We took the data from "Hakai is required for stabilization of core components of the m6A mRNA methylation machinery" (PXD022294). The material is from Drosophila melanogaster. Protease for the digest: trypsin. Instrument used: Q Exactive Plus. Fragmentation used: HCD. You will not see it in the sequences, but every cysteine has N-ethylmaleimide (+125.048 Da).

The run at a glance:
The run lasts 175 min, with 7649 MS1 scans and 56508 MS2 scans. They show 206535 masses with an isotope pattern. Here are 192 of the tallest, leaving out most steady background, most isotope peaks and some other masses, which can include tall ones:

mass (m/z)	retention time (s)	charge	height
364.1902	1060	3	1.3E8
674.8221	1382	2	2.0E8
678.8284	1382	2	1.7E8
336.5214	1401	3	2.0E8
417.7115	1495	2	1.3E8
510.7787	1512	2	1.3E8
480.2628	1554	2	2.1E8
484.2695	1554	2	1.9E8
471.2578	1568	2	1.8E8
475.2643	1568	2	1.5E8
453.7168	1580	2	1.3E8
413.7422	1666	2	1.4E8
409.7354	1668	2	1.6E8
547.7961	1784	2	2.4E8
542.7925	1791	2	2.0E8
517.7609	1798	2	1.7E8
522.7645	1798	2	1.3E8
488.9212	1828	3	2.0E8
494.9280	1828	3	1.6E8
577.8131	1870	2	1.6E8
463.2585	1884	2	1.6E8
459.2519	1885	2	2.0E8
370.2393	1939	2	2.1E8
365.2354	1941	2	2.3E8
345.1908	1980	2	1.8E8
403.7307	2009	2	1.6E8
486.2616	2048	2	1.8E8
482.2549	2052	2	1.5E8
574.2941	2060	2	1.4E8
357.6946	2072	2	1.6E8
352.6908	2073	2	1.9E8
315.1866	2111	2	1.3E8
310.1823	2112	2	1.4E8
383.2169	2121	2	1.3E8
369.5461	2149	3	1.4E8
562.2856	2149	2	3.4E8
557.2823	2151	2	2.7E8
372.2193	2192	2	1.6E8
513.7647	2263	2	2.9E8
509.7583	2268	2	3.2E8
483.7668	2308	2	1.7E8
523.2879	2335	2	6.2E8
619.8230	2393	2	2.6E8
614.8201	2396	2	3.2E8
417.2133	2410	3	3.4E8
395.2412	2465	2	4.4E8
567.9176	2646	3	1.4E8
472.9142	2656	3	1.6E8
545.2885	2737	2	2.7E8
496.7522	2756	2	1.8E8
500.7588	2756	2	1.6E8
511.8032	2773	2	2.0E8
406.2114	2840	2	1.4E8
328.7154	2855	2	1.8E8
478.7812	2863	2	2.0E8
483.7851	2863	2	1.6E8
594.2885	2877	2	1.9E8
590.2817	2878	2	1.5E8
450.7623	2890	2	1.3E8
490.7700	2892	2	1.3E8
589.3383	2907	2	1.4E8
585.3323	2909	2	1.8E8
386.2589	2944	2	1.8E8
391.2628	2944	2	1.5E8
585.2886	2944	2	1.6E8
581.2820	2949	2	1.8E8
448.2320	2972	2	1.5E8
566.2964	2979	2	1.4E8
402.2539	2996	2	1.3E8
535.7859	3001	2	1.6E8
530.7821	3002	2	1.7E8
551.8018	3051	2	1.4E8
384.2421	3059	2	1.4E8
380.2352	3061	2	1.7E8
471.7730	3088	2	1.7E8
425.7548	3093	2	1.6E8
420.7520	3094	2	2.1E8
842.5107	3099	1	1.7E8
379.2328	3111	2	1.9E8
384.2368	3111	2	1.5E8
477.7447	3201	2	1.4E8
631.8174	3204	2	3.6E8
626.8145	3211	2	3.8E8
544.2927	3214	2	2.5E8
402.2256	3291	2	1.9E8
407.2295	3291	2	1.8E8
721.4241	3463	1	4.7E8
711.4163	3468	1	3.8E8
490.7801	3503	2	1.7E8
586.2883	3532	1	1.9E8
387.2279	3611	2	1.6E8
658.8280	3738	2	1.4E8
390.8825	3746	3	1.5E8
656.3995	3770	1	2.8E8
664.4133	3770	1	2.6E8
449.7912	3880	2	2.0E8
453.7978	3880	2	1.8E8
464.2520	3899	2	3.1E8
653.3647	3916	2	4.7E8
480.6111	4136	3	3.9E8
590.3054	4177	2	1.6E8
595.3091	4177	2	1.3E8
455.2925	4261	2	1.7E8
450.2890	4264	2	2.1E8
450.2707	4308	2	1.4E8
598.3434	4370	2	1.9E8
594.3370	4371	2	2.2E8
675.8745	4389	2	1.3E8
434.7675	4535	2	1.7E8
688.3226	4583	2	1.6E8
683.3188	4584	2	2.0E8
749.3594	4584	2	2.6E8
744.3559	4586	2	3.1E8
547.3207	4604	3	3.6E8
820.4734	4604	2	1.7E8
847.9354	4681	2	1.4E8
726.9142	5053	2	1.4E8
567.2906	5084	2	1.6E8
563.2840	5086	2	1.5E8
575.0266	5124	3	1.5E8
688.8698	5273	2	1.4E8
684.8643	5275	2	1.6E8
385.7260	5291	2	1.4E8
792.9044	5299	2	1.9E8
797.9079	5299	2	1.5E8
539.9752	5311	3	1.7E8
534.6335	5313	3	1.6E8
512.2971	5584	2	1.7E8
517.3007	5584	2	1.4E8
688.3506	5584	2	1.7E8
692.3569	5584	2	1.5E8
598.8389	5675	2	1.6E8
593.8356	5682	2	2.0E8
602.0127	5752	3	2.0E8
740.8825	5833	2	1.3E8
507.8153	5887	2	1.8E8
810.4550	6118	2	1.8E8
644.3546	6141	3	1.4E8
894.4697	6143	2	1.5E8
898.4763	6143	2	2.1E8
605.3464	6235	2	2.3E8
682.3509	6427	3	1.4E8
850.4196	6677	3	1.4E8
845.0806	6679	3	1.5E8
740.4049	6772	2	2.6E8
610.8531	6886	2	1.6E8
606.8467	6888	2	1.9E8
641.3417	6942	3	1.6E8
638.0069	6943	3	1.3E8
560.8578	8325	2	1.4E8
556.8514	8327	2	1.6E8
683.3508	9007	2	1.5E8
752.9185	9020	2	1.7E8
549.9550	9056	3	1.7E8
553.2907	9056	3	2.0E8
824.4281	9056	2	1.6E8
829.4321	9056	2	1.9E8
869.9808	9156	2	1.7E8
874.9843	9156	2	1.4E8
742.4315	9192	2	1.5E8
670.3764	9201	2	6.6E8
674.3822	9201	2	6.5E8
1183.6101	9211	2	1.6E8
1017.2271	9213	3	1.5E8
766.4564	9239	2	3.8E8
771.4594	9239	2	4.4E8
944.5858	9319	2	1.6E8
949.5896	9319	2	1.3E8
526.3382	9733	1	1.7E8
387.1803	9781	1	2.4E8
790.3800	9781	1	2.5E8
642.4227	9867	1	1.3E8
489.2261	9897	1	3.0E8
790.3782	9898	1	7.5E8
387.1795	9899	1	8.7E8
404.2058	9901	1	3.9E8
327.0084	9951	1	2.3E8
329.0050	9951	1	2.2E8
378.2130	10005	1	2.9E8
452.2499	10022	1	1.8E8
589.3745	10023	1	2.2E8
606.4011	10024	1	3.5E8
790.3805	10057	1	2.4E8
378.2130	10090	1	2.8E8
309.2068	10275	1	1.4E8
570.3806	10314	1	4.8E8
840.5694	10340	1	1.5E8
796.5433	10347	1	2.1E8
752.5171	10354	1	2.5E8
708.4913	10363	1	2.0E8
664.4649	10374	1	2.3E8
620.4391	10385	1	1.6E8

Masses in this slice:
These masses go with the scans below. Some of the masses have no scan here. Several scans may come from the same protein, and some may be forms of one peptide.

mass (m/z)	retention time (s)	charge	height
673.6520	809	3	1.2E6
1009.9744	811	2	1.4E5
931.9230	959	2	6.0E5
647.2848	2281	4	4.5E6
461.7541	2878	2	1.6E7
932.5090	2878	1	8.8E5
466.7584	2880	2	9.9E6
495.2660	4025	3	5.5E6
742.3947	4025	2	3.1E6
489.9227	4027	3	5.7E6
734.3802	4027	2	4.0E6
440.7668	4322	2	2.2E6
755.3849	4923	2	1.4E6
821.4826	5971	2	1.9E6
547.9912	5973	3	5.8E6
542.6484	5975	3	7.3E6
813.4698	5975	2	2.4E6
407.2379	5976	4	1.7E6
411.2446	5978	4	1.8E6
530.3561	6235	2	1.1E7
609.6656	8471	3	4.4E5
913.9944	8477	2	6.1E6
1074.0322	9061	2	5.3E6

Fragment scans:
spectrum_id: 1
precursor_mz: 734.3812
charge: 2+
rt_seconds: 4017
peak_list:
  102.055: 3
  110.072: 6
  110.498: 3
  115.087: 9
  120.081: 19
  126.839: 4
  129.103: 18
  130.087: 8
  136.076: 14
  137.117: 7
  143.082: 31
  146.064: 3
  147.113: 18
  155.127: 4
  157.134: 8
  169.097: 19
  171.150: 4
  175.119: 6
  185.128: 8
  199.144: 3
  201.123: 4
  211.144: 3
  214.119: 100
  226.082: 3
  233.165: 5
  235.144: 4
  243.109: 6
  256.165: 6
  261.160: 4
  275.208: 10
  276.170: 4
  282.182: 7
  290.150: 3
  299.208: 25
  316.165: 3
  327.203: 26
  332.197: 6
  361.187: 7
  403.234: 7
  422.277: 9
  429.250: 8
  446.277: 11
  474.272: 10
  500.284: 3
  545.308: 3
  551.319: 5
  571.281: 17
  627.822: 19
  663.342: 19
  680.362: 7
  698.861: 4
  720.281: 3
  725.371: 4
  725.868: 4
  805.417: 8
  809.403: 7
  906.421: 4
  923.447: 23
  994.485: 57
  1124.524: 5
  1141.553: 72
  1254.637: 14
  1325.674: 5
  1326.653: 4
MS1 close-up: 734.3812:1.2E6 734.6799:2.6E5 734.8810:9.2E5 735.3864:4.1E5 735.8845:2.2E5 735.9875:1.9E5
Call: AAALFANEEEFKK
P(correct): 0.99
Source protein: LD30155p (lost, Q9VN21)
Peaks accounted for:
imm. E	102.055
a(2)	115.087
imm. F	120.081
y(1)-H2O	129.103
y(1)-NH3	130.087
b(2)	143.082
y(1)	147.113
internal-AL-CO	157.134
internal-AL	185.128
b(3)	214.119
internal-LF-CO	233.165
internal-AAL	256.165
internal-LF	261.160
y(2)	275.208
internal-FK	276.170
a(4)	299.208
b(4)	327.203
internal-ALF	332.197
internal-AALF	403.234
y(3)	422.277
a(5)	446.277
b(5)	474.272
b(6)	545.308
y(4)	551.319
y(9)(2+)	571.281
y(10)(2+)	627.822
y(11)(2+)	663.342
y(5)	680.362
y(12)(2+)	698.861
parent-H2O(2+)	725.371
parent-NH3(2+)	725.868
y(6)	809.403
y(7)-NH3	906.421
y(7)	923.447
y(8)	994.485
y(9)-NH3	1124.524
y(9)	1141.553
y(10)	1254.637
y(11)	1325.674

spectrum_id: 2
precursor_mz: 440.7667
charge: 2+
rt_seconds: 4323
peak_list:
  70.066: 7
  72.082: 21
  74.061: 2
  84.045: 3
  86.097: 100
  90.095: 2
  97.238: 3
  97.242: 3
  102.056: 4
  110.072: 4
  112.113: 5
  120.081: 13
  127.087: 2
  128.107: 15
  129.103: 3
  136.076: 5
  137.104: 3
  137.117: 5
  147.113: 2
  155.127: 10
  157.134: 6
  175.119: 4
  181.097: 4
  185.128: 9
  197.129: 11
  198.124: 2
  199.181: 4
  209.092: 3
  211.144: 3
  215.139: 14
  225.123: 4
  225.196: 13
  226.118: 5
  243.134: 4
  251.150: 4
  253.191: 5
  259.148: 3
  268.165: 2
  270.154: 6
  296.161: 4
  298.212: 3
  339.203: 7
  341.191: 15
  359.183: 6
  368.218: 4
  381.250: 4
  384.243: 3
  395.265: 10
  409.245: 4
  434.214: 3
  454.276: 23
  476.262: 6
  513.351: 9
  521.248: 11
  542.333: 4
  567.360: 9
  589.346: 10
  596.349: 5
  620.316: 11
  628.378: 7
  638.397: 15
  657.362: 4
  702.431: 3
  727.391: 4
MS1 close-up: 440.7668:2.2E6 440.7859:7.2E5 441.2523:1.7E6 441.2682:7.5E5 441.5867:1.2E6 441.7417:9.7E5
Call: ELALLADK(+8.01)
P(correct): 0.99
Source protein: LD30155p (lost, Q9VN21)
Peaks accounted for:
imm. E-H2O	84.045
imm. L/I	86.097
a(1)	102.056
y(1)-H2O	137.117
y(1)	155.127
internal-LA-CO	157.134
internal-LA	185.128
a(2)	215.139
b(2)-H2O	225.123
b(2)	243.134
y(2)	270.154
b(3)-H2O	296.161
internal-LAL	298.212
y(3)	341.191
b(4)-H2O	409.245
y(4)	454.276
y(5)	567.360
y(6)	638.397

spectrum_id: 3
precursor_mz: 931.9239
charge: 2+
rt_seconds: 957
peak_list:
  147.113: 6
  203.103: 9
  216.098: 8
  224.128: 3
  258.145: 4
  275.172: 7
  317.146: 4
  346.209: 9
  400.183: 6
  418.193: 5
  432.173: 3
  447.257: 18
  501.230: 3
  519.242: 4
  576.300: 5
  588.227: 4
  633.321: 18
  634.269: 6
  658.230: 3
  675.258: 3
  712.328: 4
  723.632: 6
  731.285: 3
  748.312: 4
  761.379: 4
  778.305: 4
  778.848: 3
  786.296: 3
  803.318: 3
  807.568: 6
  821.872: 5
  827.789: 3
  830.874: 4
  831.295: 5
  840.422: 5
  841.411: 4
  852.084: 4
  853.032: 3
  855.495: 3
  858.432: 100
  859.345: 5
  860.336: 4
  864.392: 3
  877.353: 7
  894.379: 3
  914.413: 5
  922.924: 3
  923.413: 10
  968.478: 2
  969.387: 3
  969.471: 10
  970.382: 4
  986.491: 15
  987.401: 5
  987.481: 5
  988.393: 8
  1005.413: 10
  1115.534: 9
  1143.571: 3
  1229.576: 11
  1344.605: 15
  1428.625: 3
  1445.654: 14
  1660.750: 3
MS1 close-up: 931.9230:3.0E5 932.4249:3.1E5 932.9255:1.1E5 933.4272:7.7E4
Call: TTSQTDNEQPQGETAQK
P(correct): 0.99
Source protein: LD30155p (lost, Q9VN21)
Peaks accounted for:
y(1)	147.113
b(2)	203.103
internal-SQ	216.098
y(2)-NH3	258.145
y(2)	275.172
internal-TSQ	317.146
y(3)	346.209
b(4)-H2O	400.183
b(4)	418.193
internal-SQTD	432.173
y(4)	447.257
b(5)-H2O	501.230
b(5)	519.242
y(5)	576.300
y(6)	633.321
b(6)	634.269
b(7)-NH3	731.285
b(7)	748.312
y(7)	761.379
y(14)-NH3(2+)	778.848
y(15)-H2O(2+)	821.872
y(15)(2+)	830.874
y(8)-H2O	840.422
y(8)-NH3	841.411
y(8)	858.432
b(8)-H2O	859.345
b(8)-NH3	860.336
b(8)	877.353
parent-H2O(2+)	922.924
parent-NH3(2+)	923.413
y(9)-H2O	968.478
y(9)-NH3	969.471
y(9)	986.491
b(9)-H2O	987.401
b(9)-NH3	988.393
b(9)	1005.413
y(10)	1115.534
y(11)	1229.576
y(12)	1344.605
y(13)-NH3	1428.625
y(13)	1445.654
y(15)	1660.750

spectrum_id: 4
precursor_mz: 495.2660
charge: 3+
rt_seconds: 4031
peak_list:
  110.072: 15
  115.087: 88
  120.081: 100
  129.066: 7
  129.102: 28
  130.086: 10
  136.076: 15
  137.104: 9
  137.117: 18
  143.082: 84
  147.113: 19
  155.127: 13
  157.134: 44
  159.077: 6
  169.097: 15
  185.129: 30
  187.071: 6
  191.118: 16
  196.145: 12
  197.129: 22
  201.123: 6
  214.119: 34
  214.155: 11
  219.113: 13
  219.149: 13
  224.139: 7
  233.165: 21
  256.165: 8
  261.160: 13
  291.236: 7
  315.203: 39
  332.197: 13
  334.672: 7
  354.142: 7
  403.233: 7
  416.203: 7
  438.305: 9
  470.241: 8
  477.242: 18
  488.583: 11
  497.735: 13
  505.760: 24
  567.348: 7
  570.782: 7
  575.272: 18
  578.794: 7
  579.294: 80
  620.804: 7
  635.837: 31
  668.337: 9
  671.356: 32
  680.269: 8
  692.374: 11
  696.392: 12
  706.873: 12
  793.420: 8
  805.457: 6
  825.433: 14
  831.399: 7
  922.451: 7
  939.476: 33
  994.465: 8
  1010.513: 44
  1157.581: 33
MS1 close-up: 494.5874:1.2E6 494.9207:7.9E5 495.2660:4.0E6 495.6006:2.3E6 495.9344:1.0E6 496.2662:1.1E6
Relative to scan 1, this peptide measures about 16.03 Da heavier. Shared peaks include scan 1's b(2) and b(3). Shifted by that mass: that scan's y(2) to 291.236, y(3) to 438.305, y(4) to 567.348, y(5) to 696.392, y(6) to 825.433.
Call: AAALFANEEEFK(+8.01)K(+8.01)
P(correct): 0.99
Source protein: LD30155p (lost, Q9VN21)
Peaks accounted for:
a(2)	115.087
imm. F	120.081
y(1)-H2O	137.117
b(2)	143.082
y(1)	155.127
internal-AL-CO	157.134
internal-AL	185.129
internal-FA-CO	191.118
b(3)	214.119
internal-FA	219.113
internal-LF-CO	233.165
internal-AAL	256.165
internal-LF	261.160
y(2)	291.236
internal-ALF	332.197
internal-AALF	403.233
y(3)	438.305
y(7)(2+)	470.241
y(8)(2+)	505.760
y(4)	567.348
y(9)-NH3(2+)	570.782
y(9)(2+)	579.294
y(10)(2+)	635.837
y(11)(2+)	671.356
y(5)	696.392
y(12)(2+)	706.873
y(6)	825.433
y(7)-NH3	922.451
y(7)	939.476
y(8)	1010.513
y(9)	1157.581

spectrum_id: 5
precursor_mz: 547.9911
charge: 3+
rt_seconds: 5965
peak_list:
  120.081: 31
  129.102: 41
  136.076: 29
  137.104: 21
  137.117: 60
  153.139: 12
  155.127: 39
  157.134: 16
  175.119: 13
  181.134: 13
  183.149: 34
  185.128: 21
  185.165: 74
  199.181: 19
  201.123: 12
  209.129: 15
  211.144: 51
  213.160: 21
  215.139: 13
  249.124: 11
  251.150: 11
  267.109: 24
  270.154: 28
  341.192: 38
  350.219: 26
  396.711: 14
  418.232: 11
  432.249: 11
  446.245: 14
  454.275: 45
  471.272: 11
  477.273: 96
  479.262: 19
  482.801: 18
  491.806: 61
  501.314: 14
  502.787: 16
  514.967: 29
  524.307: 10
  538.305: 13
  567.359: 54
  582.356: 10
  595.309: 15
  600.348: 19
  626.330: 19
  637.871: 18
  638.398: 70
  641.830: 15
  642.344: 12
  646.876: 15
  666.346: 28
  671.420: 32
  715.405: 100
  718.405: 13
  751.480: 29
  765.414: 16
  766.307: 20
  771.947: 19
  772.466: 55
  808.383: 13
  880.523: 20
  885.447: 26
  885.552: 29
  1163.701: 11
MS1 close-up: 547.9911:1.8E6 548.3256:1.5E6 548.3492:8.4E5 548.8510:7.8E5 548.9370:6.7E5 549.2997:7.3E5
Compared with scan 2, the neutral mass is about 761.43 Da heavier. The peaks in common include that scan's y(1), y(2), y(3), y(4), y(5) and y(6).
Call: VLHEFK(+8.01)ELALLADK(+8.01)
P(correct): 0.99
Source protein: LD30155p (lost, Q9VN21)
Peaks accounted for:
imm. F	120.081
y(1)-H2O	137.117
y(1)	155.127
internal-LA-CO	157.134
internal-LA	185.128
a(2)	185.165
b(2)	213.160
internal-LH	251.150
internal-HE	267.109
y(2)	270.154
y(3)	341.192
b(3)	350.219
y(8)-NH3(2+)	432.249
b(7)(2+)	446.245
y(4)	454.275
y(12)(3+)	477.273
b(4)	479.262
b(8)(2+)	502.787
y(13)(3+)	514.967
b(9)(2+)	538.305
y(5)	567.359
y(10)(2+)	582.356
b(5)	626.330
y(11)-H2O(2+)	637.871
y(6)	638.398
y(11)(2+)	646.876
y(12)(2+)	715.405
y(7)	751.480
y(13)(2+)	771.947
y(8)	880.523
y(10)	1163.701

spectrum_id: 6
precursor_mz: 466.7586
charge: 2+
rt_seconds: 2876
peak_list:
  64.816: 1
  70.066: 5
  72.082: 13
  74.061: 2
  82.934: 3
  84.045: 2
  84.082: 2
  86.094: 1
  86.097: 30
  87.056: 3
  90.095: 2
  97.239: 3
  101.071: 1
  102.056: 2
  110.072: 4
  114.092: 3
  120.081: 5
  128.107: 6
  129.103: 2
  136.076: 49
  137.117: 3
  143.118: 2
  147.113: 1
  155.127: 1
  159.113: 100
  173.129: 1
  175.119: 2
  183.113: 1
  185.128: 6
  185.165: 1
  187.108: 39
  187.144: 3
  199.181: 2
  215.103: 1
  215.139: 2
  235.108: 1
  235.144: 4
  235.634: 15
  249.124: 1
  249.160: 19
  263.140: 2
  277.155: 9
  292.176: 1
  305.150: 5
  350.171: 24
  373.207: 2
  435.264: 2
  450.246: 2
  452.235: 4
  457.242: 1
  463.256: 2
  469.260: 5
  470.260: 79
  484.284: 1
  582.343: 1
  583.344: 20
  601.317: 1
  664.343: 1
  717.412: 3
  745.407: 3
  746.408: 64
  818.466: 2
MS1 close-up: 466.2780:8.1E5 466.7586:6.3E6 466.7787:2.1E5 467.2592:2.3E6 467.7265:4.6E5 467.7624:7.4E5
Call: SVYLPSTR(+10.01)
P(correct): 0.98
Source protein: LD30155p (lost, Q9VN21)
Peaks accounted for:
imm. P	70.066
imm. V	72.082
imm. T	74.061
imm. L/I	86.097
imm. Y	136.076
a(2)	159.113
y(1)	185.128
b(2)	187.108
internal-VY-CO	235.144
y(4)(2+)	235.634
internal-YL-CO	249.160
internal-VY	263.140
internal-YL	277.155
y(5)(2+)	292.176
b(3)	350.171
y(3)	373.207
a(4)	435.264
b(4)	463.256
y(4)	470.260
y(5)	583.344
y(6)	746.408

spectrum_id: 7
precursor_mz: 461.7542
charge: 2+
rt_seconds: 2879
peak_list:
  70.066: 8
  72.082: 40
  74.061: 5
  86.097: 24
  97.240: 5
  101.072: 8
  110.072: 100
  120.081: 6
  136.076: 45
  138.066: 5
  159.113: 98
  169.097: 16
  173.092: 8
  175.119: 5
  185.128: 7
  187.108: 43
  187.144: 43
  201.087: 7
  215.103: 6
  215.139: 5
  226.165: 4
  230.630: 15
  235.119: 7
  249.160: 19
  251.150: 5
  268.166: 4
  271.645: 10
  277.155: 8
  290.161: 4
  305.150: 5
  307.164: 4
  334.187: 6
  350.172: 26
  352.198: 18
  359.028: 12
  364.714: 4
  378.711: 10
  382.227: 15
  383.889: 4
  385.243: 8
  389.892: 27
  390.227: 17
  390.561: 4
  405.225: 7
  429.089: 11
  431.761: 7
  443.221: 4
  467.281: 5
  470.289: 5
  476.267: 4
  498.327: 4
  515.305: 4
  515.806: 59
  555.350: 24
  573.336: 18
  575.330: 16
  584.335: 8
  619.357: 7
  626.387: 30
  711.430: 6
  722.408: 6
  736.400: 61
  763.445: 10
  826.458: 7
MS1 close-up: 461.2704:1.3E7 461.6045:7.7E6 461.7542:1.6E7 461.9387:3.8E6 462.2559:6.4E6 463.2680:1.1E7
Call: SVYLPSTR
P(correct): 0.50
Source protein: LD30155p (lost, Q9VN21), if the peptide is right
Peaks accounted for:
imm. P	70.066
imm. V	72.082
imm. T	74.061
imm. L/I	86.097
imm. Y	136.076
a(2)	159.113
b(2)-H2O	169.097
y(1)	175.119
b(2)	187.108
y(4)(2+)	230.630
b(3)	350.172
y(4)-NH3	443.221
y(5)	573.336
y(6)	736.400

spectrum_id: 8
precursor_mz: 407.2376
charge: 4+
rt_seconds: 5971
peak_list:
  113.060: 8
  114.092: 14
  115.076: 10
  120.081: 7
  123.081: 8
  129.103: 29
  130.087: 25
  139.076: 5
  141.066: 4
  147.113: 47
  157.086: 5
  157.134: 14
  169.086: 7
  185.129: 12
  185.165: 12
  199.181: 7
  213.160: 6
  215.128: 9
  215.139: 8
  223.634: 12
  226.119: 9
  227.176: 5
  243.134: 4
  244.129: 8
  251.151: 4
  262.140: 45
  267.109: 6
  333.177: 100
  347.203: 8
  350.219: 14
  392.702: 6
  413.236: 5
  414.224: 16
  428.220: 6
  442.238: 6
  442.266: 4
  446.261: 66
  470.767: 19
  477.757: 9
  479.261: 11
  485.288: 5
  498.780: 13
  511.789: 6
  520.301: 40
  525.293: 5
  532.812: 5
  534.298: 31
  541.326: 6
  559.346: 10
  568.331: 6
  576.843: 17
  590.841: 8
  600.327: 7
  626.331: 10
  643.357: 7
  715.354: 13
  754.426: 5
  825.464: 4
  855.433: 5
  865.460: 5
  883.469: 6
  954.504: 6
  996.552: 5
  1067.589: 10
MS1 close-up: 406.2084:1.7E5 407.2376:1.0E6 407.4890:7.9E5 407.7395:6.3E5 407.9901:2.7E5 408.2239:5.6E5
Relative to scan 5, this peptide measures about 16.03 Da lighter. Shared peaks include scan 5's b(2), b(3), b(4) and b(5).
Call: VLHEFKELALLADK
P(correct): 0.99
Source protein: LD30155p (lost, Q9VN21)
Peaks accounted for:
imm. F	120.081
y(1)-H2O	129.103
y(1)-NH3	130.087
y(1)	147.113
internal-LA-CO	157.134
internal-LA	185.129
a(2)	185.165
internal-LL-CO	199.181
b(2)	213.160
internal-EL-CO	215.139
y(4)(2+)	223.634
internal-LL	227.176
internal-EL	243.134
y(2)-H2O	244.129
internal-LH	251.151
y(2)	262.140
internal-HE	267.109
y(3)	333.177
b(3)	350.219
b(7)(2+)	442.238
internal-KELA	442.266
y(4)	446.261
b(4)	479.261
b(8)(2+)	498.780
b(9)-H2O(2+)	525.293
b(9)(2+)	534.298
y(5)	559.346
b(10)(2+)	590.841
b(5)	626.331
b(6)	754.426
b(7)-H2O	865.460
b(7)	883.469
b(8)	996.552
b(9)	1067.589

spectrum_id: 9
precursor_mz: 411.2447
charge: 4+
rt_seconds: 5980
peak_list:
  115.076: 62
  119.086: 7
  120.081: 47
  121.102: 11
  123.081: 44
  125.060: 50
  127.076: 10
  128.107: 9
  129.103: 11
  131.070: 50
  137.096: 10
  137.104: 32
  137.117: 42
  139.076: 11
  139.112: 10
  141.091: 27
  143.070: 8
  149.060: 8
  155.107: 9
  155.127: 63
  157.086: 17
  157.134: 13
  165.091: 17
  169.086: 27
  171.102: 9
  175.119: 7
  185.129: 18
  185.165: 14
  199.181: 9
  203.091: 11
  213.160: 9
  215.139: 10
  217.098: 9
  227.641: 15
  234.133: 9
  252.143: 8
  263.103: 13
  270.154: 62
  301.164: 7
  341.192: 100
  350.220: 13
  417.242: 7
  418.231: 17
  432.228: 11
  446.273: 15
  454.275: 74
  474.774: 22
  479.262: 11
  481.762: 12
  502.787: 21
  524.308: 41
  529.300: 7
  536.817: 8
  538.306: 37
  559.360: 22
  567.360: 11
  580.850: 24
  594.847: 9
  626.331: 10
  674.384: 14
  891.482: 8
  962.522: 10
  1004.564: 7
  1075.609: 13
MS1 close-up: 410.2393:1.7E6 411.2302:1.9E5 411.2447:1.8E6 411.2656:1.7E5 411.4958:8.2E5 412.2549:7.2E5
Same neutral mass as scan 5, at another charge and at about the same time. Shared peaks include scan 5's b(5), b(8)(2+), b(9)(2+), y(1), y(2), y(3), y(4) and y(5).
Call: VLHEFK(+8.01)ELALLADK(+8.01)
P(correct): 0.99
Source protein: LD30155p (lost, Q9VN21)
Peaks accounted for:
imm. F	120.081
y(1)-H2O	137.117
y(1)	155.127
internal-LA-CO	157.134
y(3)(2+)	171.102
internal-LA	185.129
a(2)	185.165
b(2)	213.160
y(4)(2+)	227.641
y(2)-H2O	252.143
y(2)	270.154
y(3)	341.192
b(3)	350.220
y(4)	454.275
b(4)	479.262
b(8)(2+)	502.787
b(9)-H2O(2+)	529.300
b(9)(2+)	538.306
y(5)	567.360
b(10)(2+)	594.847
b(5)	626.331
b(7)	891.482
b(8)	1004.564
b(9)	1075.609

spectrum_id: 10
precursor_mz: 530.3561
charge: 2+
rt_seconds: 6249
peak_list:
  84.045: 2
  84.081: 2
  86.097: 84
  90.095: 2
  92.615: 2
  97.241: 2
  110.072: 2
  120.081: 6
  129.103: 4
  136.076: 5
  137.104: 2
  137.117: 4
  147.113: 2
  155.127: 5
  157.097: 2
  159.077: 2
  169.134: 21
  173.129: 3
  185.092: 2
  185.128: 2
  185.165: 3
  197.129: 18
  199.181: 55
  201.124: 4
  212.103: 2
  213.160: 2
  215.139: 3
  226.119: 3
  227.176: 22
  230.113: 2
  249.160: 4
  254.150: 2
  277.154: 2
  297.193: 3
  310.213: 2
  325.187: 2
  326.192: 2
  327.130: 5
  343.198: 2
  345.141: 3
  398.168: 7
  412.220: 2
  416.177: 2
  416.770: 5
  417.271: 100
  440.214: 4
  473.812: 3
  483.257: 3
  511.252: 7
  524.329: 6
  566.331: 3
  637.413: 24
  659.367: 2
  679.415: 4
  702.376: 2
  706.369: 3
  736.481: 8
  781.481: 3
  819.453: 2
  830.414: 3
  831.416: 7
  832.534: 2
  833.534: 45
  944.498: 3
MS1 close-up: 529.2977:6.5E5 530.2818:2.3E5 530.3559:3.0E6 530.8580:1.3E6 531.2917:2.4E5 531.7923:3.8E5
Call: ILPVLQQLK(+8.01)
P(correct): 0.99
Source protein: LD30155p (lost, Q9VN21)
Peaks accounted for:
imm. Q-NH3	84.045
imm. L/I	86.097
y(1)-H2O	137.117
y(1)	155.127
internal-PV-CO	169.134
internal-VL-CO	185.165
internal-PV	197.129
a(2)	199.181
internal-VL	213.160
b(2)	227.176
internal-LPV	310.213
y(7)(2+)	417.271
y(8)(2+)	473.812
y(4)	524.329
internal-PVLQQ	566.331
y(5)	637.413
internal-PVLQQL	679.415
y(6)	736.481
y(7)	833.534

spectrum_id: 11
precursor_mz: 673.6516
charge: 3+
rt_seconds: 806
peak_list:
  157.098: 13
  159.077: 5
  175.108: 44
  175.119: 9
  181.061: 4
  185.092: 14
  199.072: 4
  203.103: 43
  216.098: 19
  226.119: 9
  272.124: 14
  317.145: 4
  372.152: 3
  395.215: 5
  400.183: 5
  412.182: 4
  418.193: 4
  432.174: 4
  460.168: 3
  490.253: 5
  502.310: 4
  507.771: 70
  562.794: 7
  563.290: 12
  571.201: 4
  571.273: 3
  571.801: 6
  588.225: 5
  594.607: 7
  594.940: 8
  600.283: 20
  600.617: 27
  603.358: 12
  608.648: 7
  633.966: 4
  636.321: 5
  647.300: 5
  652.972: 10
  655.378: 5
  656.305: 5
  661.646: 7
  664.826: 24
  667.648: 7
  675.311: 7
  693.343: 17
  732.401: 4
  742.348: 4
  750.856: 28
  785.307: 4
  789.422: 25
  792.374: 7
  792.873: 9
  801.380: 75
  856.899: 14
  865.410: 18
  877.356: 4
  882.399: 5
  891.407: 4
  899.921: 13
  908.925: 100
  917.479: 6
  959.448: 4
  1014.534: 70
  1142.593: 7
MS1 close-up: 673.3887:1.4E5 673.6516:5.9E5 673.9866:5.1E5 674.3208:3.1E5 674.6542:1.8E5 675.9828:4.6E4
Compared with scan 3, this peptide measures about 156.10 Da heavier. Shared peaks include that scan's b(2), b(4) and b(8). Moved by the same mass: scan 3's y(3) to 502.310 (y(4) here), y(4) to 603.358 (y(5) here), y(5) to 732.401 (y(6) here), y(6) to 789.422 (y(7) here), y(7) to 917.479 (y(8) here).
Call: TTSQTDNEQPQGETAQKR
P(correct): 0.99
Source protein: LD30155p (lost, Q9VN21)
Peaks accounted for:
a(2)	175.108
y(1)	175.119
b(2)-H2O	185.092
b(2)	203.103
internal-SQ	216.098
internal-QP	226.119
b(3)-H2O	272.124
internal-TSQ	317.145
internal-NEQ	372.152
y(7)(2+)	395.215
b(4)-H2O	400.183
internal-PQGE	412.182
b(4)	418.193
internal-SQTD	432.174
internal-TDNE	460.168
y(4)	502.310
y(9)(2+)	507.771
y(10)-H2O(2+)	562.794
y(10)-NH3(2+)	563.290
y(10)(2+)	571.801
y(5)	603.358
y(11)(2+)	636.321
parent-H2O(3+)	667.648
y(12)(2+)	693.343
y(6)	732.401
y(13)-NH3(2+)	742.348
y(13)(2+)	750.856
y(7)	789.422
y(14)-H2O(2+)	792.374
y(14)-NH3(2+)	792.873
y(14)(2+)	801.380
y(15)-NH3(2+)	856.899
y(15)(2+)	865.410
b(8)	877.356
y(16)-H2O(2+)	899.921
y(16)(2+)	908.925
y(8)	917.479
y(17)(2+)	959.448
y(9)	1014.534
y(10)	1142.593

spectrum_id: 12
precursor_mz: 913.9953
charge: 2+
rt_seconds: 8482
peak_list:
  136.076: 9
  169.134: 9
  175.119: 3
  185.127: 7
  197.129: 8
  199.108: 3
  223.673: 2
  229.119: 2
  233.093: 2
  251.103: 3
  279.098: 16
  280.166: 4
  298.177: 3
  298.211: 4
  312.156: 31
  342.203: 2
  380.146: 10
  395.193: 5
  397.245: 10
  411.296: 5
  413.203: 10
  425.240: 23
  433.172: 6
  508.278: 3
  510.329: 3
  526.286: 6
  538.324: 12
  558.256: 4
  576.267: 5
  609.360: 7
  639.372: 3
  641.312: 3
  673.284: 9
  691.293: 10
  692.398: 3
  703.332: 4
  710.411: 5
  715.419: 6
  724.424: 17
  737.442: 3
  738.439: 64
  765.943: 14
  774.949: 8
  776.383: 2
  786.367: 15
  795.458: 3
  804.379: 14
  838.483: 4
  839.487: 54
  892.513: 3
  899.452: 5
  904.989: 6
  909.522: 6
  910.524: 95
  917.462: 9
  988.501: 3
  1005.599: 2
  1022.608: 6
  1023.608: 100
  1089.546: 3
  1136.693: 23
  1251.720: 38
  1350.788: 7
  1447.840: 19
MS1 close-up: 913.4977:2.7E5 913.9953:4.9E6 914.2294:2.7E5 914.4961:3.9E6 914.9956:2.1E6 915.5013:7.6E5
Call: YDTPVDIIATPTEIIR(+10.01)
P(correct): 0.99
Source protein: LD30155p (lost, Q9VN21)
Peaks accounted for:
imm. Y	136.076
internal-PV-CO	169.134
y(1)	185.127
internal-PV	197.129
internal-TP	199.108
internal-DI	229.119
a(2)	251.103
b(2)	279.098
internal-TPV-H2O	280.166
internal-TPV	298.177
y(2)	298.211
internal-PVD	312.156
internal-DII	342.203
b(3)	380.146
y(3)	411.296
internal-DTPV	413.203
internal-PVDI	425.240
internal-PVDII	538.324
b(5)-H2O	558.256
b(5)	576.267
internal-PVDIIA	609.360
b(6)-H2O	673.284
b(6)	691.293
y(13)-H2O(2+)	715.419
y(13)(2+)	724.424
y(6)	738.439
y(14)-H2O(2+)	765.943
y(14)(2+)	774.949
a(7)	776.383
b(7)-H2O	786.367
b(7)	804.379
y(7)	839.487
y(8)-H2O	892.513
b(8)-H2O	899.452
parent-H2O(2+)	904.989
y(8)	910.524
b(8)	917.462
b(9)	988.501
y(9)-H2O	1005.599
y(9)	1023.608
b(10)	1089.546
y(10)	1136.693
y(11)	1251.720
y(12)	1350.788
y(13)	1447.840

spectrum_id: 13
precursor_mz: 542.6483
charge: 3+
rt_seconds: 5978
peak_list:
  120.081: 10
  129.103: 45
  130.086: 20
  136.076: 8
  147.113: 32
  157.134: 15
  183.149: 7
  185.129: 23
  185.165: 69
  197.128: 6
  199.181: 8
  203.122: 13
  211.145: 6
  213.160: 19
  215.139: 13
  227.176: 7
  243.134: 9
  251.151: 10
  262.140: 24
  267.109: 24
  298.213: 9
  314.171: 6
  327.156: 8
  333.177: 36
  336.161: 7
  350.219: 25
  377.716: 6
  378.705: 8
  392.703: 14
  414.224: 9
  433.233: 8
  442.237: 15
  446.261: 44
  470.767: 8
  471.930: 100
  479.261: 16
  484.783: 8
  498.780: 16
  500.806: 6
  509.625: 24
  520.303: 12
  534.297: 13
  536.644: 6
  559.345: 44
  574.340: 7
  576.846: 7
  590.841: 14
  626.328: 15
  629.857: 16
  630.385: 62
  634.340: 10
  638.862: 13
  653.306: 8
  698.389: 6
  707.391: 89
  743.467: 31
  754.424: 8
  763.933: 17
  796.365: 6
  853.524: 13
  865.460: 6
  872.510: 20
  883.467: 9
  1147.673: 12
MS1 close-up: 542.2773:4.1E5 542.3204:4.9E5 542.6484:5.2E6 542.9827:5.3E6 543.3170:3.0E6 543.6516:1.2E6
Same neutral mass as scan 8, at another charge and at about the same time. Recurring here: scan 8's b(8)(2+), b(9)(2+), b(10)(2+), y(1), y(2), y(3), y(4) and y(5).
Call: VLHEFKELALLADK
P(correct): 0.99
Source protein: LD30155p (lost, Q9VN21)
Peaks accounted for:
imm. F	120.081
y(1)-H2O	129.103
y(1)-NH3	130.086
y(1)	147.113
internal-LA-CO	157.134
internal-LA	185.129
a(2)	185.165
internal-LL-CO	199.181
b(2)	213.160
internal-EL-CO	215.139
internal-LL	227.176
internal-EL	243.134
internal-LH	251.151
y(2)	262.140
internal-HE	267.109
internal-LAL	298.213
internal-ELA	314.171
y(3)	333.177
b(3)	350.219
b(6)(2+)	377.716
b(7)-H2O(2+)	433.233
b(7)(2+)	442.237
y(4)	446.261
y(12)(3+)	471.930
b(4)	479.261
b(8)(2+)	498.780
y(9)(2+)	500.806
y(13)(3+)	509.625
b(9)(2+)	534.297
parent-H2O(3+)	536.644
y(5)	559.345
y(10)(2+)	574.340
b(10)(2+)	590.841
b(5)	626.328
y(11)-H2O(2+)	629.857
y(6)	630.385
y(11)(2+)	638.862
y(12)-H2O(2+)	698.389
y(12)(2+)	707.391
y(7)	743.467
b(6)	754.424
y(13)(2+)	763.933
b(7)-H2O	865.460
y(8)	872.510
b(7)	883.467
y(10)	1147.673

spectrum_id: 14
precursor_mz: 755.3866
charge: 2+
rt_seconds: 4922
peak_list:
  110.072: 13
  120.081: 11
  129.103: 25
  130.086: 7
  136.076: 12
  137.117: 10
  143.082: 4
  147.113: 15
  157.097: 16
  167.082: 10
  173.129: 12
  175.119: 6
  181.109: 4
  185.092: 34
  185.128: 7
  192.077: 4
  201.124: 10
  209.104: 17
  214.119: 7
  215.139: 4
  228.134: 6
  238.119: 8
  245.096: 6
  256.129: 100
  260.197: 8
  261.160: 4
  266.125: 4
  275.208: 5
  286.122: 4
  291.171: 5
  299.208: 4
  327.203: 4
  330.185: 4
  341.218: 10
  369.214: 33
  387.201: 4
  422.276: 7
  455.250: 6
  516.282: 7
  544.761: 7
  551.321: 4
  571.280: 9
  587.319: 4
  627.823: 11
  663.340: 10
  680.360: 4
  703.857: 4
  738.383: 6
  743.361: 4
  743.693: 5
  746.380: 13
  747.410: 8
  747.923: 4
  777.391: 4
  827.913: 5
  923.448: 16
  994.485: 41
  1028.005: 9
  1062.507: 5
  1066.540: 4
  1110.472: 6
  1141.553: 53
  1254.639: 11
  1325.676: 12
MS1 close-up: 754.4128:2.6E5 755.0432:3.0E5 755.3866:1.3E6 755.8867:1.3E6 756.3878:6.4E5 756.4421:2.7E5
Against scan 1, this peptide measures about 42.01 Da heavier. Shared peaks include scan 1's y(7), y(8), y(9), y(9)(2+), y(10), y(10)(2+), y(11) and y(11)(2+). Moved by the same mass: that scan's b(2) to 185.092, b(3) to 256.129, b(4) to 369.214, b(5) to 516.282, b(6) to 587.319.
Call: (+42.01)-AAALFANEEEFKK
P(correct): 0.80
Source protein: LD30155p (lost, Q9VN21), if the peptide is right
Peaks accounted for:
imm. F	120.081
y(1)-H2O	129.103
y(1)-NH3	130.086
internal-AA	143.082
y(1)	147.113
a(2)	157.097
b(2)-H2O	167.082
b(2)	185.092
internal-AL	185.128
a(3)	228.134
b(3)-H2O	238.119
b(3)	256.129
internal-LF	261.160
y(2)	275.208
a(4)	341.218
b(4)	369.214
y(3)	422.276
b(5)	516.282
y(4)	551.321
y(9)(2+)	571.280
b(6)	587.319
y(10)(2+)	627.823
y(11)(2+)	663.340
y(5)	680.360
parent-H2O(2+)	746.380
y(7)	923.448
y(8)	994.485
y(9)	1141.553
y(10)	1254.639
y(11)	1325.676

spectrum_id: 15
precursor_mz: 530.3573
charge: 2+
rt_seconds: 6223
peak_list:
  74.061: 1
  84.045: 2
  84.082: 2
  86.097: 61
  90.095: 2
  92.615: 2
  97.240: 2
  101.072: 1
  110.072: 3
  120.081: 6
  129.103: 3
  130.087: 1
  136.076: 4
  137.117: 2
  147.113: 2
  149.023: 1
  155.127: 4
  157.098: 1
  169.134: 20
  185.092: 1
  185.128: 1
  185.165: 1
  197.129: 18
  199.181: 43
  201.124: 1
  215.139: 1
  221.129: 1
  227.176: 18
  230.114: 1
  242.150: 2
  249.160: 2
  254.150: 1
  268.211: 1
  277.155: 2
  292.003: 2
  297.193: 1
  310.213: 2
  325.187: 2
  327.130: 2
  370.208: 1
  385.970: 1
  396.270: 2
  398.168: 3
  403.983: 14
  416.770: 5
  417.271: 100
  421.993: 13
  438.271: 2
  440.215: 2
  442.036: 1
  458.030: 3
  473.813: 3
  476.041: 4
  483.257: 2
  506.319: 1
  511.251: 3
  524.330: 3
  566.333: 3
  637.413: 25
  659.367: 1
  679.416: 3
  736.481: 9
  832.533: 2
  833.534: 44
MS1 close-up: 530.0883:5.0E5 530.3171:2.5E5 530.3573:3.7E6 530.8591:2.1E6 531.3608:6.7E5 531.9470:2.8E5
Same precursor as scan 10 and at about the same time. The peaks in common include that scan's b(2), y(1), y(4), y(5), y(6), y(7), y(7)(2+) and y(8)(2+).
Call: ILPVLQQLK(+8.01)
P(correct): 0.99
Source protein: LD30155p (lost, Q9VN21)
Peaks accounted for:
imm. Q-NH3	84.045
imm. L/I	86.097
imm. Q	101.072
y(1)-H2O	137.117
y(1)	155.127
internal-PV-CO	169.134
internal-PV	197.129
a(2)	199.181
b(2)	227.176
internal-LQ	242.150
y(2)	268.211
internal-LPV	310.213
internal-LQQ	370.208
y(3)	396.270
y(7)(2+)	417.271
internal-PVLQ	438.271
y(8)(2+)	473.813
y(4)-H2O	506.319
y(4)	524.330
internal-PVLQQ	566.333
y(5)	637.413
internal-PVLQQL	679.416
y(6)	736.481
y(7)	833.534

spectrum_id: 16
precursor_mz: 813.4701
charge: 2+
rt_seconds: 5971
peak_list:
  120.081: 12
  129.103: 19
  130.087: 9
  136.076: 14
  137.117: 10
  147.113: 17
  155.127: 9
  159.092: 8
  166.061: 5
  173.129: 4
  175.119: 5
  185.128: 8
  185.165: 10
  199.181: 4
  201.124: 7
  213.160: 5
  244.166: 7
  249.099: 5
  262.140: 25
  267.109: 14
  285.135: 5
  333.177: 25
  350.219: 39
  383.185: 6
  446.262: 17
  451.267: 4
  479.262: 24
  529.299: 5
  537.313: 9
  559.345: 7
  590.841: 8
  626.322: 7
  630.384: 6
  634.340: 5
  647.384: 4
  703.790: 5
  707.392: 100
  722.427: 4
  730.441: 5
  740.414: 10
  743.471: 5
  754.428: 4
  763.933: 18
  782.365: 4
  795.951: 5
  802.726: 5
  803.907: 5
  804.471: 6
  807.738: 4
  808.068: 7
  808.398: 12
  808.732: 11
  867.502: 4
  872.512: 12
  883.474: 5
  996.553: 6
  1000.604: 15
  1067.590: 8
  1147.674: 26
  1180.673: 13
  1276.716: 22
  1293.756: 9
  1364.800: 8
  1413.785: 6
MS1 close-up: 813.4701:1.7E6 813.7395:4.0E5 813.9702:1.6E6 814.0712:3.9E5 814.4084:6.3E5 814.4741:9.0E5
Same neutral mass as scan 13, at another charge and at about the same time. Shared peaks include that scan's y(4), y(5), y(6), y(7), y(8), y(10), y(12)(2+) and y(13)(2+).
Call: VLHEFKELALLADK
P(correct): 0.99
Source protein: LD30155p (lost, Q9VN21)
Peaks accounted for:
imm. F	120.081
y(1)-H2O	129.103
y(1)-NH3	130.087
y(1)	147.113
internal-LA	185.128
a(2)	185.165
b(2)	213.160
internal-HE-H2O	249.099
y(2)	262.140
internal-HE	267.109
y(3)	333.177
b(3)	350.219
y(4)	446.262
a(4)	451.267
b(4)	479.262
y(5)	559.345
b(10)(2+)	590.841
y(6)	630.384
b(11)(2+)	647.384
y(12)(2+)	707.392
b(13)(2+)	740.414
y(7)	743.471
b(6)	754.428
y(13)(2+)	763.933
y(8)	872.512
b(7)	883.474
b(8)	996.553
y(9)	1000.604
b(9)	1067.590
y(10)	1147.674
b(10)	1180.673
y(11)	1276.716
b(11)	1293.756
b(12)	1364.800
y(12)	1413.785

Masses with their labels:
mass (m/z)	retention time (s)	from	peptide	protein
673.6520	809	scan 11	TTSQTDNEQPQGETAQKR	lost
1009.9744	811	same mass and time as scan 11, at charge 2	TTSQTDNEQPQGETAQKR	lost
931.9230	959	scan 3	TTSQTDNEQPQGETAQK	lost
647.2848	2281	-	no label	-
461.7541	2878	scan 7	SVYLPSTR (only a guess)	lost, if the peptide is right
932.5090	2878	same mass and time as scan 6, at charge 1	SVYLPSTR(+10.01)	lost
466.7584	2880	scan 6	SVYLPSTR(+10.01)	lost
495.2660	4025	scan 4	AAALFANEEEFK(+8.01)K(+8.01)	lost
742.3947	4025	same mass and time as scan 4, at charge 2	AAALFANEEEFK(+8.01)K(+8.01)	lost
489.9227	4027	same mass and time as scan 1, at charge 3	AAALFANEEEFKK	lost
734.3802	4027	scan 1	AAALFANEEEFKK	lost
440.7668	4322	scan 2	ELALLADK(+8.01)	lost
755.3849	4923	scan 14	(+42.01)-AAALFANEEEFKK (uncertain)	lost, if the peptide is right
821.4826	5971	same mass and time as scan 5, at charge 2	VLHEFK(+8.01)ELALLADK(+8.01)	lost
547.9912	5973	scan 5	VLHEFK(+8.01)ELALLADK(+8.01)	lost
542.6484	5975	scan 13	VLHEFKELALLADK	lost
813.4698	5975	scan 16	VLHEFKELALLADK	lost
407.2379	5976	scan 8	VLHEFKELALLADK	lost
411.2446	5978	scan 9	VLHEFK(+8.01)ELALLADK(+8.01)	lost
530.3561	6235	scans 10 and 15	ILPVLQQLK(+8.01)	lost
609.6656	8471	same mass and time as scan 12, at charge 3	YDTPVDIIATPTEIIR(+10.01)	lost
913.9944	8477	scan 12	YDTPVDIIATPTEIIR(+10.01)	lost
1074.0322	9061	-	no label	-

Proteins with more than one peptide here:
- Scans 1, 2, 3, 4, 5, 6, 8, 9, 10, 11, 12, 13, 15 and 16: 8 peptides of LD30155p (lost, Q9VN21). These scans cover residues 70-82, 93-114, 222-237, 260-268 and 312-329 of its 545 residues. Scans 7 and 14 may belong here too.